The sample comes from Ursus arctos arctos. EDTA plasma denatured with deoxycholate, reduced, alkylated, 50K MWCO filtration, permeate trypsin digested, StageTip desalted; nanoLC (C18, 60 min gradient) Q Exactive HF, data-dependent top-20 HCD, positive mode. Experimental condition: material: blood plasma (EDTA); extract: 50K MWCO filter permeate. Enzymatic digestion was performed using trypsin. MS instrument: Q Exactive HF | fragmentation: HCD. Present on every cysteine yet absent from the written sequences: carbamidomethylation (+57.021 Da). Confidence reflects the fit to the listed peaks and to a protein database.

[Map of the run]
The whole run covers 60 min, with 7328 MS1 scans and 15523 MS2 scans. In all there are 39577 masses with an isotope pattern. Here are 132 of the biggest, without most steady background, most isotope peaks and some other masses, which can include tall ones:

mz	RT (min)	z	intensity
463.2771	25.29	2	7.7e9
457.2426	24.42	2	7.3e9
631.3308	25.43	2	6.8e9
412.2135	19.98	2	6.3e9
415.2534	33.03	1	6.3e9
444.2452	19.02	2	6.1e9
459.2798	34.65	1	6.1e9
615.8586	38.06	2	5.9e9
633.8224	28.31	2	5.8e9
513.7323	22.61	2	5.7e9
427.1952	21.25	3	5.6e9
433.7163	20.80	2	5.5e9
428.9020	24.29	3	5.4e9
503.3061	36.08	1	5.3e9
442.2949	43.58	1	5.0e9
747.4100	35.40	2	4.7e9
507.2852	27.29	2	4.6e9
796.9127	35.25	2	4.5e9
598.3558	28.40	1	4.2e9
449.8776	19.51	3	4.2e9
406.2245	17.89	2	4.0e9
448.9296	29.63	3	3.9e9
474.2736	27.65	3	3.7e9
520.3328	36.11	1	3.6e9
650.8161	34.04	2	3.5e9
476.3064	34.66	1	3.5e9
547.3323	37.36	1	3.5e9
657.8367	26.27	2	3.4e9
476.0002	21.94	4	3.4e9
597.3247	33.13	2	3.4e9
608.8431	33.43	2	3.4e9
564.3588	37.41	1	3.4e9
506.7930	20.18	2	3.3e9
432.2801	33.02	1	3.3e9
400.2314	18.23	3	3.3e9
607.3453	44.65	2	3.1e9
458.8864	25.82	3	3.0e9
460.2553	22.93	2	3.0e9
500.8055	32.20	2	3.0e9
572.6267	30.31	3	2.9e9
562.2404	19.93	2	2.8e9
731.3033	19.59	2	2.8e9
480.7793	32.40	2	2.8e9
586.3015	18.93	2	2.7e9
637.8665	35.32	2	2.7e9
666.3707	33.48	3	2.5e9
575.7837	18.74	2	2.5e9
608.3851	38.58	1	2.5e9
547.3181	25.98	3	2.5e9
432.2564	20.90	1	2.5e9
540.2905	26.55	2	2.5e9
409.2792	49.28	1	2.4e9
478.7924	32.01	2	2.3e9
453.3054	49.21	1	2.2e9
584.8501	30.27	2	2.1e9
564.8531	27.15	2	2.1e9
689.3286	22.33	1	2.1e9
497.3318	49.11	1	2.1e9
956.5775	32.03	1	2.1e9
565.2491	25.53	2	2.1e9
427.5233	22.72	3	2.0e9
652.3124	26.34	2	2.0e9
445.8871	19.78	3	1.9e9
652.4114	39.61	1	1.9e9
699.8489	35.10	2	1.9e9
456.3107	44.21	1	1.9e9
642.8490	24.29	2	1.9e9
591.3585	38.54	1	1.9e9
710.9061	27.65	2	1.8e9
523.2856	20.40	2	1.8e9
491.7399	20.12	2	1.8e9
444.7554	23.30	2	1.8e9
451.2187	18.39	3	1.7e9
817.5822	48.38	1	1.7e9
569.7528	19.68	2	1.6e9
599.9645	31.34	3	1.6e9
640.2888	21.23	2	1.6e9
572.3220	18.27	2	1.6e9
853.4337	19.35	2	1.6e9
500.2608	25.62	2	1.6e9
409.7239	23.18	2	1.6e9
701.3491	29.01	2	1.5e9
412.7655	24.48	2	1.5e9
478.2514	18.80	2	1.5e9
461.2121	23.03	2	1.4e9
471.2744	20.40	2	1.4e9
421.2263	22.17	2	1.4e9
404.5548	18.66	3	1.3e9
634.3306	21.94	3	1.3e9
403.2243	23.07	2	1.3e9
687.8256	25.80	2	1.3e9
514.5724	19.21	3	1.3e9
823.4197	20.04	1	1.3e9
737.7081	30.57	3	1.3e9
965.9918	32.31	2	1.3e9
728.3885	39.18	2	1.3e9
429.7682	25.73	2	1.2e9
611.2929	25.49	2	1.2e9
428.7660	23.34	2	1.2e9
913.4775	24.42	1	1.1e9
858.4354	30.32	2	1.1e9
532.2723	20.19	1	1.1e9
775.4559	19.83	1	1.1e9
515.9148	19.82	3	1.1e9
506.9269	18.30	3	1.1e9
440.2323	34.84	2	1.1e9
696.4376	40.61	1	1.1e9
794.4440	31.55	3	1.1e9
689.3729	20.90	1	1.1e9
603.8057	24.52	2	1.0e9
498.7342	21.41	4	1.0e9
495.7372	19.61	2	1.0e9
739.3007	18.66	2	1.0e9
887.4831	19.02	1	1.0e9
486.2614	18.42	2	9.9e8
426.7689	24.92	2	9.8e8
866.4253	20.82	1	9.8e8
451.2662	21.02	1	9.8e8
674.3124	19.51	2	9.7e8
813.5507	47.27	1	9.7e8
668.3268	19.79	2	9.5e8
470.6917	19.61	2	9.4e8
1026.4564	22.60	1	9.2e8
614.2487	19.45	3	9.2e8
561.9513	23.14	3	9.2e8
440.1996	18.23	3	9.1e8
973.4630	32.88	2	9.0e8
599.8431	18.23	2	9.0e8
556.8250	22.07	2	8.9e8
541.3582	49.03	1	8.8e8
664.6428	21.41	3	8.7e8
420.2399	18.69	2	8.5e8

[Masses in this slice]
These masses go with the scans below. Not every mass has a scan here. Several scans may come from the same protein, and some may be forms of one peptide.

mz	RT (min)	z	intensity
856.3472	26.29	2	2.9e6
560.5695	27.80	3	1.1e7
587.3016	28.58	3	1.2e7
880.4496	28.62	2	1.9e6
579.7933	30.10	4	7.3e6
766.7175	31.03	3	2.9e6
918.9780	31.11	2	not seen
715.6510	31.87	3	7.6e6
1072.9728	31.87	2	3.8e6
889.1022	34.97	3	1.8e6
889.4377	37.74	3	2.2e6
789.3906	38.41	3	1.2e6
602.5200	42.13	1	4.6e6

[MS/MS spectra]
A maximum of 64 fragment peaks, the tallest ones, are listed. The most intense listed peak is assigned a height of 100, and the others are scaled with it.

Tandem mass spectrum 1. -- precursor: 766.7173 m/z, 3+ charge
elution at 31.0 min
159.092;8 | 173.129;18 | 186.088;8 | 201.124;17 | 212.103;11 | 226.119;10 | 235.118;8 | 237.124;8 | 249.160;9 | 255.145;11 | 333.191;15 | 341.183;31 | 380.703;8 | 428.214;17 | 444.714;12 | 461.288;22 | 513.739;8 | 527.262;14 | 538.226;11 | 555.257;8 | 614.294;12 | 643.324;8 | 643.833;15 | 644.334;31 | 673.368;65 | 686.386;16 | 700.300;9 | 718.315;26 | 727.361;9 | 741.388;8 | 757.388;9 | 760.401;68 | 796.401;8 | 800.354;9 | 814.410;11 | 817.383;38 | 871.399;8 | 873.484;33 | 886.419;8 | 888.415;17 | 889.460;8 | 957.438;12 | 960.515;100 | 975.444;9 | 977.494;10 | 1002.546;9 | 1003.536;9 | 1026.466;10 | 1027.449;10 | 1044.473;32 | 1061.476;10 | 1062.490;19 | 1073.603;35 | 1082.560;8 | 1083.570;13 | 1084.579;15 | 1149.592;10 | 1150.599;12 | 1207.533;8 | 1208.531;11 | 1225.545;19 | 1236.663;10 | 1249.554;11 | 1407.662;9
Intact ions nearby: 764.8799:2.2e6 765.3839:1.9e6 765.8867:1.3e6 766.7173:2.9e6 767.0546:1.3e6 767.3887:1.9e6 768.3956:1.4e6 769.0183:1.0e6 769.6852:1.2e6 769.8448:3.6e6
Fragment ions:
Imm-W: 159.092
internal LS-CO: 173.129
internal LS: 201.124
y2: 333.191
internal PDK: 341.183
y6^2: 380.703
internal SPDK: 428.214
b8^2: 444.714
y3: 461.288
a5: 527.262
b5-NH3: 538.226
b5: 555.257
y5: 673.368
b6-H2O: 700.300
b6: 718.315
y13^2: 741.388
y6: 760.401
b7-NH3: 800.354
b7: 817.383
b8-NH3: 871.399
y7: 873.484
b8: 888.415
b9-H2O: 957.438
y8: 960.515
b9: 975.444
b10-H2O: 1044.473
b10: 1062.490
y9: 1073.603
b11-H2O: 1207.533
b11-NH3: 1208.531
b11: 1225.545
y10: 1236.663
b13-H2O: 1407.662
Best hit: (pyro)-QSNNKYVASSYLSLSPDKWK
Estimated probability: 0.99
From: a variant or close relative of Ig-like domain-containing protein (A0A452QAK1, Ursus americanus)

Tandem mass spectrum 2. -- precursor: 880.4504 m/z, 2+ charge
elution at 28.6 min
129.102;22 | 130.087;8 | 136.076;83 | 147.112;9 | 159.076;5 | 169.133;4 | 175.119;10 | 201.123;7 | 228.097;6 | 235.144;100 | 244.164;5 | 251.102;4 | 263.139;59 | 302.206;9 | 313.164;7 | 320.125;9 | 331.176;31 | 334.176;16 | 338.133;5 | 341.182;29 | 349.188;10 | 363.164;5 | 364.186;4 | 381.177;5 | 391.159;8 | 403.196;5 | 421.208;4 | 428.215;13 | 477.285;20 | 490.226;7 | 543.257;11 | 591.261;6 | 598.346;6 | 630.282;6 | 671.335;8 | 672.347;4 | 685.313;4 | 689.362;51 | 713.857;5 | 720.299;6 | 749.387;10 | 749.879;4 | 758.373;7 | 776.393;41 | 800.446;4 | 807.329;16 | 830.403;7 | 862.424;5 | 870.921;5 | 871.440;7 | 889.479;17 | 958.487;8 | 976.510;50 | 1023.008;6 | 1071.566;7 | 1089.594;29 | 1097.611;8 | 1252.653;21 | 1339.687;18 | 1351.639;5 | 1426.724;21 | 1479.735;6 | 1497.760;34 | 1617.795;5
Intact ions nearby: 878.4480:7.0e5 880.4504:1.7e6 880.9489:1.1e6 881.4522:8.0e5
Fragment ions:
y1-H2O: 129.102
y1-NH3: 130.087
Imm-Y: 136.076
y1: 147.112
internal AS: 159.076
internal LS: 201.123
a2: 235.144
internal SY: 251.102
b2: 263.139
internal SSY-H2O: 320.125
y2-H2O: 331.176
b3: 334.176
internal SSY: 338.133
internal PDK: 341.182
y2: 349.188
internal SYL: 364.186
b4-H2O: 403.196
b4: 421.208
internal SPDK: 428.215
y3: 477.285
b5-H2O: 490.226
internal PDKW(ox): 543.257
y5: 689.362
y12^2: 713.857
y13^2: 749.387
y6: 776.393
prec-H2O^2: 871.440
y7: 889.479
y8: 976.510
y9: 1089.594
y10: 1252.653
y11: 1339.687
y12: 1426.724
y13-H2O: 1479.735
y13: 1497.760
Best hit: YVASSYLSLSPDKW(ox)K
Estimated probability: 0.90
From: a variant or close relative of Ig-like domain-containing protein (A0A452QAK1, Ursus americanus)

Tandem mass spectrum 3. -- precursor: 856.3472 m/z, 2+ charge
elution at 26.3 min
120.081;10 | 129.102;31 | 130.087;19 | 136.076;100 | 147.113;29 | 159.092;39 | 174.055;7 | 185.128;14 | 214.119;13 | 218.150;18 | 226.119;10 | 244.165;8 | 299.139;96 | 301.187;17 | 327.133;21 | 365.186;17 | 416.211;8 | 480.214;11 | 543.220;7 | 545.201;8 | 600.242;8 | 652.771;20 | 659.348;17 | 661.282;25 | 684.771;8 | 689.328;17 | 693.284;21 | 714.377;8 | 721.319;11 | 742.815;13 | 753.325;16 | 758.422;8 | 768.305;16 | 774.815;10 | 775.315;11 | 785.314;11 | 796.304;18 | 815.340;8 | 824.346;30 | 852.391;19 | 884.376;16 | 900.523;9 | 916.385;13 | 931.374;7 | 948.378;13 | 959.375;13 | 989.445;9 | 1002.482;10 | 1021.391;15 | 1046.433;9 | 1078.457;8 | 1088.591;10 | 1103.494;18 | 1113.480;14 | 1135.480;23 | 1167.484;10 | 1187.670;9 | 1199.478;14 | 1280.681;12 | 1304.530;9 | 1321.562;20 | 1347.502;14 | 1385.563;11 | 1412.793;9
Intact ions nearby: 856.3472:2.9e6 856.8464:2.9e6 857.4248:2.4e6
Fragment ions:
y1-H2O: 129.102
y1-NH3: 130.087
Imm-Y: 136.076
y1: 147.113
Imm-W: 159.092
y2: 218.150
a2: 299.139
y3-CH4SO: 301.187
b2: 327.133
y3: 365.186
y4-CH4SO: 416.211
y4: 480.214
b3: 545.201
y11-CH4SO^2: 661.282
y11-NH3^2: 684.771
y6-CH4SO: 689.328
y11^2: 693.284
y12-CH4SO^2: 742.815
y6: 753.325
a6: 768.305
y12^2: 774.815
y12^2 13C: 775.315
b6: 796.304
prec-CH4SO^2: 824.346
y7-CH4SO: 852.391
y7: 916.385
a7: 931.374
b7: 959.375
y8-CH4SO: 989.445
y10-CH4SO: 1103.494
y10: 1167.484
y11-CH4SO: 1321.562
b10: 1347.502
y11: 1385.563
Best hit: YYW(diox)GGHYSWDM(ox)AK
Estimated probability: 0.40
Could also be: YYWGGHYSW(diox)DM(ox)AK (0.20)
These differ only in where the modification sits.
From: Fibrinogen beta chain (FGB, A0A8M1FDK5, Ursus maritimus), if the peptide is right

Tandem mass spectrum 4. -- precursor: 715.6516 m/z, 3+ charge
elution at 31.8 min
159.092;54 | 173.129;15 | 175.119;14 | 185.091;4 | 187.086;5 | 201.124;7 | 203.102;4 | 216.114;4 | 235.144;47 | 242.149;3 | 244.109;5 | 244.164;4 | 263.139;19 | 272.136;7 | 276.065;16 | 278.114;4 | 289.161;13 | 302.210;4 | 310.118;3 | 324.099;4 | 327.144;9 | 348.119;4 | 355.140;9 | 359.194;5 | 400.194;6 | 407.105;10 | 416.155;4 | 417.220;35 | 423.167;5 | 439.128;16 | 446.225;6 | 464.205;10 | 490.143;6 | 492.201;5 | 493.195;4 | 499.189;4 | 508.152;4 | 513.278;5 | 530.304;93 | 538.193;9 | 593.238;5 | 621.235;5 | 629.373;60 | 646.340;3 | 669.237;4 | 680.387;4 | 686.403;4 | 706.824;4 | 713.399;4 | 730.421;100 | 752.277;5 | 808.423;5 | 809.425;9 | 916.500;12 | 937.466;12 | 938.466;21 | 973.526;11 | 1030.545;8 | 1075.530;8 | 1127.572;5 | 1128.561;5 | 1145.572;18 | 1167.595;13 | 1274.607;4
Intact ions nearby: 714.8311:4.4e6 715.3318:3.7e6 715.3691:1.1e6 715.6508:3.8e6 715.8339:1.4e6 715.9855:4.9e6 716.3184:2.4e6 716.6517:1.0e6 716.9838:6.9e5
Fragment ions:
Imm-W: 159.092
internal TV-CO: 173.129
y1: 175.119
internal TT-H2O: 185.091
internal TV: 201.124
internal TT: 203.102
internal GW-CO: 216.114
a2: 235.144
internal IQ: 242.149
internal GW: 244.109
b2: 263.139
y2-NH3: 272.136
internal CD: 276.065
y2: 289.161
internal YC: 324.099
internal DMT: 348.119
y3-NH3: 400.194
internal CDM: 407.105
internal N(deam)GGW: 416.155
y3: 417.220
b3: 423.167
internal YCD: 439.128
internal CDMT: 508.152
y4-NH3: 513.278
y4: 530.304
b4: 538.193
y5: 629.373
b5: 669.237
y6-NH3: 713.399
y6: 730.421
b6-H2O: 752.277
y7: 916.500
y8: 973.526
y9: 1030.545
y10: 1145.572
y11: 1274.607
Best hit: VYCDMTTEN(deam)GGWTVIQNR
Estimated probability: 0.99
From: Fibrinogen beta chain (FGB, A0A8M1FDK5, Ursus maritimus)

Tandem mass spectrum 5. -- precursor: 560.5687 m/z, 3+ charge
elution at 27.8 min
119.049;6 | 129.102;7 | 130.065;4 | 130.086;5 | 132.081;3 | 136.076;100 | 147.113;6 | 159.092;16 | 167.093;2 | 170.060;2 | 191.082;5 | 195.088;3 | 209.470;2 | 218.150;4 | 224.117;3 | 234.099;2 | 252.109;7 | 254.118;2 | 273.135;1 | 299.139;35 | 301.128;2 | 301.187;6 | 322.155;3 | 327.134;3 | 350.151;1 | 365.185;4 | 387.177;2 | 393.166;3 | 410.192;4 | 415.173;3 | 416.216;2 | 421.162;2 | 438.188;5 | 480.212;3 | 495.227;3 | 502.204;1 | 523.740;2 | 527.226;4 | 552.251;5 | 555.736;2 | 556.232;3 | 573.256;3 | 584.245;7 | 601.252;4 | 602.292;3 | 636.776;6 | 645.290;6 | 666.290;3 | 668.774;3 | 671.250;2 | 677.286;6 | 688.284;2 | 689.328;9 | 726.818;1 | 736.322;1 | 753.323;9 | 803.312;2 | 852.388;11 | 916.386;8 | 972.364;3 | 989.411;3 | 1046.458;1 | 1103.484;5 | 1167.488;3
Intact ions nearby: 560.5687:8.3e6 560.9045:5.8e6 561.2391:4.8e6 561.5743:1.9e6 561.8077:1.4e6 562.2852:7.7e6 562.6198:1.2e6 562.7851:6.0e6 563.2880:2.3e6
Fragment ions:
y1-H2O: 129.102
y1-NH3: 130.086
Imm-Y: 136.076
y1: 147.113
Imm-W: 159.092
internal GH-CO: 167.093
internal GH: 195.088
y2: 218.150
internal GGH: 252.109
internal HY-CO: 273.135
a2: 299.139
internal HY: 301.128
y3-CH4SO: 301.187
internal YW-CO: 322.155
b2: 327.134
internal YW: 350.151
y3: 365.185
internal GGHY: 415.173
y4-CH4SO: 416.216
internal WGGH: 438.188
y4: 480.212
y8-CH4SO^2: 495.227
y9-CH4SO^2: 523.740
y8^2: 527.226
y10-CH4SO^2: 552.251
y9^2: 555.736
y10^2: 584.245
y5-CH4SO: 602.292
y11-CH4SO^2: 645.290
y5: 666.290
y11-NH3^2: 668.774
y11^2: 677.286
y6-CH4SO: 689.328
y6: 753.323
y7-CH4SO: 852.388
y7: 916.386
y10-CH4SO: 1103.484
y10: 1167.488
Best hit: YYWGGHYSWDM(ox)AK
Estimated probability: 0.99
From: Fibrinogen beta chain (FGB, A0A8M1FDK5, Ursus maritimus)

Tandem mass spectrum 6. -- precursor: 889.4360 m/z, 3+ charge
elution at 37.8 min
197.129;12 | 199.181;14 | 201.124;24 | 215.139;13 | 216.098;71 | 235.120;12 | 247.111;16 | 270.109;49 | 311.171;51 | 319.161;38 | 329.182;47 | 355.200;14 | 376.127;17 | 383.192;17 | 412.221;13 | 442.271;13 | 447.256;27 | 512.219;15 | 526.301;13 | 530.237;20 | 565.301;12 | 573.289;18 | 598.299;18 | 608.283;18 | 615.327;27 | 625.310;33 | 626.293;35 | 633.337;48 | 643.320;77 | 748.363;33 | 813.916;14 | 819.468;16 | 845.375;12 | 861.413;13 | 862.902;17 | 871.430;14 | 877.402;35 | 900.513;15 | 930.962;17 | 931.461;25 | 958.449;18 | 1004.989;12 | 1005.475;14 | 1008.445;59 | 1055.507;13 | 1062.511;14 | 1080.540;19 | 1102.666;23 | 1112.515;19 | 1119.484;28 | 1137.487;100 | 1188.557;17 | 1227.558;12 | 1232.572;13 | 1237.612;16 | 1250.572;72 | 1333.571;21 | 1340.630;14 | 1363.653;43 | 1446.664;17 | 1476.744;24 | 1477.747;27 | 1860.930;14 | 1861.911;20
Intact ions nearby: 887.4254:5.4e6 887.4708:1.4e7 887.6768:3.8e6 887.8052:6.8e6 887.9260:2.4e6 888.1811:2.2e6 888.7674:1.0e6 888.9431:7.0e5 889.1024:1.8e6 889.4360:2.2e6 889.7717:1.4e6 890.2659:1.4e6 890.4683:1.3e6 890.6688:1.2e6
Fragment ions:
internal LT-H2O: 197.129
b2: 201.124
internal LT: 215.139
internal SQ: 216.098
b3-H2O: 311.171
y3: 319.161
b3: 329.182
b4: 442.271
y4: 447.256
y5-H2O: 615.327
y5: 633.337
y6: 748.363
b8: 861.413
y7: 877.402
y16^2: 930.962
y16^2 13C: 931.461
y8: 1008.445
y9-H2O: 1119.484
y9: 1137.487
b11: 1188.557
y10: 1250.572
y11: 1363.653
y12: 1476.744
y12 13C: 1477.747
Best hit: ISQLTNM(ox)GPTELLIEMEDWKGDK isolated at M+2
Estimated probability: 0.98
From: Fibrinogen beta chain (FGB, A0A8M1FDK5, Ursus maritimus)

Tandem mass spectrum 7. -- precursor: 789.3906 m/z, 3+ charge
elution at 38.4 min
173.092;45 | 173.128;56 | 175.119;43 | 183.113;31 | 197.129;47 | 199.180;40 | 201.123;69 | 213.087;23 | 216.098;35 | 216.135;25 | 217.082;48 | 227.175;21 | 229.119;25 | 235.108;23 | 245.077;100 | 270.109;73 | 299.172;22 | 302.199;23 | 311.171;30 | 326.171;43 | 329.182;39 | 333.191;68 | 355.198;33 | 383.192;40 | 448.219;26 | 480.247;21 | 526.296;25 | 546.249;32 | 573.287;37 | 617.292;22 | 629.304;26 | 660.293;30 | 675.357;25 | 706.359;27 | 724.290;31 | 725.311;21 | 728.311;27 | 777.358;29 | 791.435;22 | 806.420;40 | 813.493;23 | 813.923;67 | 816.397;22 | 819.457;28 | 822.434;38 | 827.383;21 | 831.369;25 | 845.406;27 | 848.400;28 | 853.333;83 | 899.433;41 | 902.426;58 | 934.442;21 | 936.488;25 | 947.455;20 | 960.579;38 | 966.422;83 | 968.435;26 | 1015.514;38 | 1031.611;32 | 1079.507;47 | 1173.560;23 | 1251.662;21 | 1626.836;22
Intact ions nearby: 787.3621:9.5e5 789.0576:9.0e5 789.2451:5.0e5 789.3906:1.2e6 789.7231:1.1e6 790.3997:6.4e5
Fragment ions:
a2: 173.128
b2-H2O: 183.113
b2: 201.123
y3-NH3^2: 216.098
b3-H2O: 311.171
b3: 329.182
y2: 333.191
y3: 448.219
y5-CH4SO: 660.293
y5: 724.290
y6: 853.333
y15-H2O^2: 902.426
y7: 966.422
y8-CH4SO: 1015.514
y8: 1079.507
Best hit: ISQLTNMGPTELLIEM(ox)EDWK isolated at M+2
Estimated probability: 0.90
From: Fibrinogen beta chain (FGB, A0A8M1FDK5, Ursus maritimus)

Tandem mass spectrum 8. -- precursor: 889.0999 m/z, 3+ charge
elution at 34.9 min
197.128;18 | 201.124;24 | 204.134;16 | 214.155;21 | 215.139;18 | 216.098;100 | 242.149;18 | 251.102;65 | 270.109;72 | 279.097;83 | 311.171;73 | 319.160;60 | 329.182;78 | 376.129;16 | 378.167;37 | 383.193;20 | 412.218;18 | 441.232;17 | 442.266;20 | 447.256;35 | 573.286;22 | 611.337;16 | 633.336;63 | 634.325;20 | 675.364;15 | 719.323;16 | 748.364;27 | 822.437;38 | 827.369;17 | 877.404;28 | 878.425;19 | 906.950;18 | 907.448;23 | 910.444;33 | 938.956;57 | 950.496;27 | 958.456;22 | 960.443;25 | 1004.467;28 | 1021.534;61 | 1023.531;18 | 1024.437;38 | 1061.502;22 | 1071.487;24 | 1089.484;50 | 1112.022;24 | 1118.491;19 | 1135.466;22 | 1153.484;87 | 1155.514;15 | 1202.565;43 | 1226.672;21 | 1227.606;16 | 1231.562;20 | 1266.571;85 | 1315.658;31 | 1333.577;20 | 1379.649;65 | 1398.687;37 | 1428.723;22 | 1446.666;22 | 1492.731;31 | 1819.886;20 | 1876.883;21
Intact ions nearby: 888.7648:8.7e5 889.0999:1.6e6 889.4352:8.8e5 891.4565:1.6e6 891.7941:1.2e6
Fragment ions:
internal LT-H2O: 197.128
b2: 201.124
internal QL-CO: 214.155
internal LT: 215.139
internal SQ: 216.098
internal QL: 242.149
b3-H2O: 311.171
y3: 319.160
b3: 329.182
internal PTEL: 441.232
b4: 442.266
y4: 447.256
y5: 633.336
y6: 748.364
y7: 877.404
y16-CH4SO^2: 906.950
y16-CH4SO^2 13C: 907.448
y15^2: 910.444
y16^2: 938.956
y8-CH4SO: 960.443
y17^2: 1004.467
y8: 1024.437
y18^2: 1061.502
y9-CH4SO: 1089.484
y19^2: 1112.022
y9-H2O: 1135.466
y9: 1153.484
y10-CH4SO: 1202.565
y10: 1266.571
y11-CH4SO: 1315.658
y11: 1379.649
y12: 1492.731
y15: 1819.886
y16: 1876.883
Best hit: ISQLTNMGPTELLIEM(ox)EDWKGDK isolated at M+1
Estimated probability: 0.99
From: Fibrinogen beta chain (FGB, A0A8M1FDK5, Ursus maritimus)

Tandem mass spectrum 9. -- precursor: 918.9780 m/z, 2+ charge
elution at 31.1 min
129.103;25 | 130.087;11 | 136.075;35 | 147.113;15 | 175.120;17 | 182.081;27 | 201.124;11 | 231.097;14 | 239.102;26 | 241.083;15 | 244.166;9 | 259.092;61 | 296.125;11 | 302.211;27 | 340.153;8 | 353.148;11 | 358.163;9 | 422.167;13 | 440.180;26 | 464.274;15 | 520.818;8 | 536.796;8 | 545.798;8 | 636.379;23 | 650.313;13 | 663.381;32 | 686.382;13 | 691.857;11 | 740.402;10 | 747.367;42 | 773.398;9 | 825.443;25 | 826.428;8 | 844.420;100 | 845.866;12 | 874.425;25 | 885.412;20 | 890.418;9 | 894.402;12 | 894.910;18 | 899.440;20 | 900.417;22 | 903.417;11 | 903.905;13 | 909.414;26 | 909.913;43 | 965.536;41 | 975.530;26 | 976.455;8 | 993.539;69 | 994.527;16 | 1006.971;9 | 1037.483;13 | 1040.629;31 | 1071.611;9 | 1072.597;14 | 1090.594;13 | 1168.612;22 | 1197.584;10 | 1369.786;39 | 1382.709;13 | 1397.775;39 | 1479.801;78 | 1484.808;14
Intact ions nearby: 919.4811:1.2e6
Fragment ions:
Imm-Y: 136.075
y1: 182.081
internal IS: 201.124
a2: 231.097
y2: 239.102
b2-H2O: 241.083
b2: 259.092
y3: 296.125
b3-H2O: 340.153
y4: 353.148
b3: 358.163
y5-H2O: 422.167
y5: 440.180
b10-H2O^2: 536.796
b10^2: 545.798
internal PTLRPA: 636.379
y7: 650.313
y15^2: 740.402
y8: 747.367
b7: 825.443
y9: 844.420
a9: 965.536
b9-H2O: 975.530
b9: 993.539
b10: 1090.594
y12: 1168.612
a13: 1369.786
b13: 1397.775
y15: 1479.801
b14: 1484.808
Best hit: EEVPTLRPAPPPISGGGY
Estimated probability: 0.99
From: Fibrinogen beta chain (FGB, A0A8M1FDK5, Ursus maritimus)

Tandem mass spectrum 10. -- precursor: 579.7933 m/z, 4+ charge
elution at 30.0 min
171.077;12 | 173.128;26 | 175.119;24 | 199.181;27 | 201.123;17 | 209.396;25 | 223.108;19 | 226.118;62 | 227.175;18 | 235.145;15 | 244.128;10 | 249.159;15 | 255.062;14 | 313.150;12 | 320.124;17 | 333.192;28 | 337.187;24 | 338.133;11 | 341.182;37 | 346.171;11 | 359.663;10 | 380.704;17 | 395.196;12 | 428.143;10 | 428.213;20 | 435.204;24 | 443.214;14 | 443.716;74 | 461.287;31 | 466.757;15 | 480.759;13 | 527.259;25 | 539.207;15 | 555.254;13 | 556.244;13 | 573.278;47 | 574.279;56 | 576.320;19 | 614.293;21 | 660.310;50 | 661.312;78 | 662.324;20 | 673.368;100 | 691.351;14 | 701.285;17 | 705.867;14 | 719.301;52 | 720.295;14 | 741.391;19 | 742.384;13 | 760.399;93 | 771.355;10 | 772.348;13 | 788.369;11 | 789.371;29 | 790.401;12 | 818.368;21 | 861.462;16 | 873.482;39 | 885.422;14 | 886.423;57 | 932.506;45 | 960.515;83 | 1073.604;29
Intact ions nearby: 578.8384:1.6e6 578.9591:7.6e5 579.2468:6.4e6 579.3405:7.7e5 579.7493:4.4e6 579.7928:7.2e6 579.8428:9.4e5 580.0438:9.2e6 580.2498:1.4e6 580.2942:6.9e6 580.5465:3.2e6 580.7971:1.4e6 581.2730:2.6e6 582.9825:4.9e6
Against scan 1, the neutral mass is about 18.01 Da heavier. Recurring here: scan 1's y3, y5, y6, y6^2, y7, y8, y9 and y13^2.
Fragment ions:
internal SSY-H2O: 320.124
y2: 333.192
y5^2: 337.187
internal SSY: 338.133
internal PDK: 341.182
b6-H2O^2: 359.663
y6^2: 380.704
b4-NH3: 428.143
internal SPDK: 428.213
y3: 461.287
y8^2: 480.759
internal PDKW: 527.259
b5-H2O: 555.254
y4: 576.320
y5: 673.368
y12^2: 705.867
b6-NH3: 719.301
y13^2: 741.391
y6-H2O: 742.384
y6: 760.399
b7-NH3: 818.368
y7: 873.482
y8: 960.515
y9: 1073.604
Best hit: QSN(deam)NKYVASSYLSLSPDKWK
Estimated probability: 0.50
Could also be: QSNN(deam)KYVASSYLSLSPDKWK (0.35)
From: a variant or close relative of Ig-like domain-containing protein (A0A452QAK1, Ursus americanus)

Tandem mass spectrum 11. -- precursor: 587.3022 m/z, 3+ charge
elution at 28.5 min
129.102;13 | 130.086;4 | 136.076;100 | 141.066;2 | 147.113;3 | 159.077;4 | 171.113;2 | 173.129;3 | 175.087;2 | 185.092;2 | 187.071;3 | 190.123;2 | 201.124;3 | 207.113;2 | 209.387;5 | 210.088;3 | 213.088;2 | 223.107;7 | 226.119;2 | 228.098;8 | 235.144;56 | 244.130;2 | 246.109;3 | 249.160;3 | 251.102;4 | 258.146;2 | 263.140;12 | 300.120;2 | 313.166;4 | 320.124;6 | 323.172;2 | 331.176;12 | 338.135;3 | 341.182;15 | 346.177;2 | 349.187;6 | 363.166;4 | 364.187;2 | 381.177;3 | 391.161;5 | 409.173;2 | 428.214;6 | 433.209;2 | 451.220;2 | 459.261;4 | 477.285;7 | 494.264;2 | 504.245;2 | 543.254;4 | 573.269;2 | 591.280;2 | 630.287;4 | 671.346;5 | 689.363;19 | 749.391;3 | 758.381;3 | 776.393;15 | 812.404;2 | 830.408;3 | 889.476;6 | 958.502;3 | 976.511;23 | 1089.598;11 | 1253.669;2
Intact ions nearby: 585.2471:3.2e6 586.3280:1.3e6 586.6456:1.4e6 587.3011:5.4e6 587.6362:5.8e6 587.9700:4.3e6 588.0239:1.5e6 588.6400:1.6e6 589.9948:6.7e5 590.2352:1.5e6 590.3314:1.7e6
The same neutral mass as scan 2, in a different charge state and at about the same time. The peaks in common include that scan's y2, y3, y5, y6, y7, y8, y9 and y13^2.
Fragment ions:
y1-H2O: 129.102
y1-NH3: 130.086
Imm-Y: 136.076
internal AS-H2O: 141.066
y1: 147.113
internal AS: 159.077
internal VA: 171.113
internal LS-CO: 173.129
internal SP: 185.092
internal LS: 201.124
internal PD: 213.088
internal SY-CO: 223.107
internal ASS-H2O: 228.098
a2: 235.144
internal DK: 244.130
internal ASS: 246.109
internal SY: 251.102
internal VAS: 258.146
b2: 263.140
internal SPD: 300.120
internal SSY-H2O: 320.124
y2-H2O: 331.176
internal SSY: 338.135
internal PDK: 341.182
internal SYL-H2O: 346.177
y2: 349.187
internal SYL: 364.187
internal ASSY: 409.173
internal SPDK: 428.214
internal SSYL: 451.220
y3: 477.285
internal PDKW(ox): 543.254
y5-H2O: 671.346
y5: 689.363
y13^2: 749.391
y6-H2O: 758.381
y6: 776.393
y7: 889.476
y8-H2O: 958.502
y8: 976.511
y9: 1089.598
Best hit: YVASSYLSLSPDKW(ox)K
Estimated probability: 0.90
From: a variant or close relative of Ig-like domain-containing protein (A0A452QAK1, Ursus americanus)

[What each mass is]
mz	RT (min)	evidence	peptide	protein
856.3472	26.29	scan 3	YYW(diox)GGHYSWDM(ox)AK (only a guess)	FGB, if the peptide is right
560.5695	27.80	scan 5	YYWGGHYSWDM(ox)AK	FGB
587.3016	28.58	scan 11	YVASSYLSLSPDKW(ox)K	a variant or close relative of Ig-like domain-containing protein (A0A452QAK1)
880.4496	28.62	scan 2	YVASSYLSLSPDKW(ox)K	a variant or close relative of Ig-like domain-containing protein (A0A452QAK1)
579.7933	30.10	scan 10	QSN(deam)NKYVASSYLSLSPDKWK (uncertain)	a variant or close relative of Ig-like domain-containing protein (A0A452QAK1)
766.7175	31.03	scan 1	(pyro)-QSNNKYVASSYLSLSPDKWK	a variant or close relative of Ig-like domain-containing protein (A0A452QAK1)
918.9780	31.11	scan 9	EEVPTLRPAPPPISGGGY	FGB
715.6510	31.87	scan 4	VYCDMTTEN(deam)GGWTVIQNR	FGB
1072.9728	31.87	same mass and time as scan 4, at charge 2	VYCDMTTEN(deam)GGWTVIQNR	FGB
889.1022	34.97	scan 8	ISQLTNMGPTELLIEM(ox)EDWKGDK isolated at M+1	FGB
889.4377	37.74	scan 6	ISQLTNM(ox)GPTELLIEMEDWKGDK isolated at M+2	FGB
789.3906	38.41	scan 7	ISQLTNMGPTELLIEM(ox)EDWK isolated at M+2	FGB
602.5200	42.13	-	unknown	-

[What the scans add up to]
- Scans 1, 2, 10 and 11: 2 peptides of Ig-like domain-containing protein (A0A452QAK1, Ursus americanus) or of its close relatives.
- Scans 4, 5, 6, 7, 8 and 9: 5 peptides of Fibrinogen beta chain (FGB, A0A8M1FDK5, Ursus maritimus). These scans cover residues 135-152, 349-366, 410-432 and 527-539 of its 572 residues. Scan 3 may belong here too.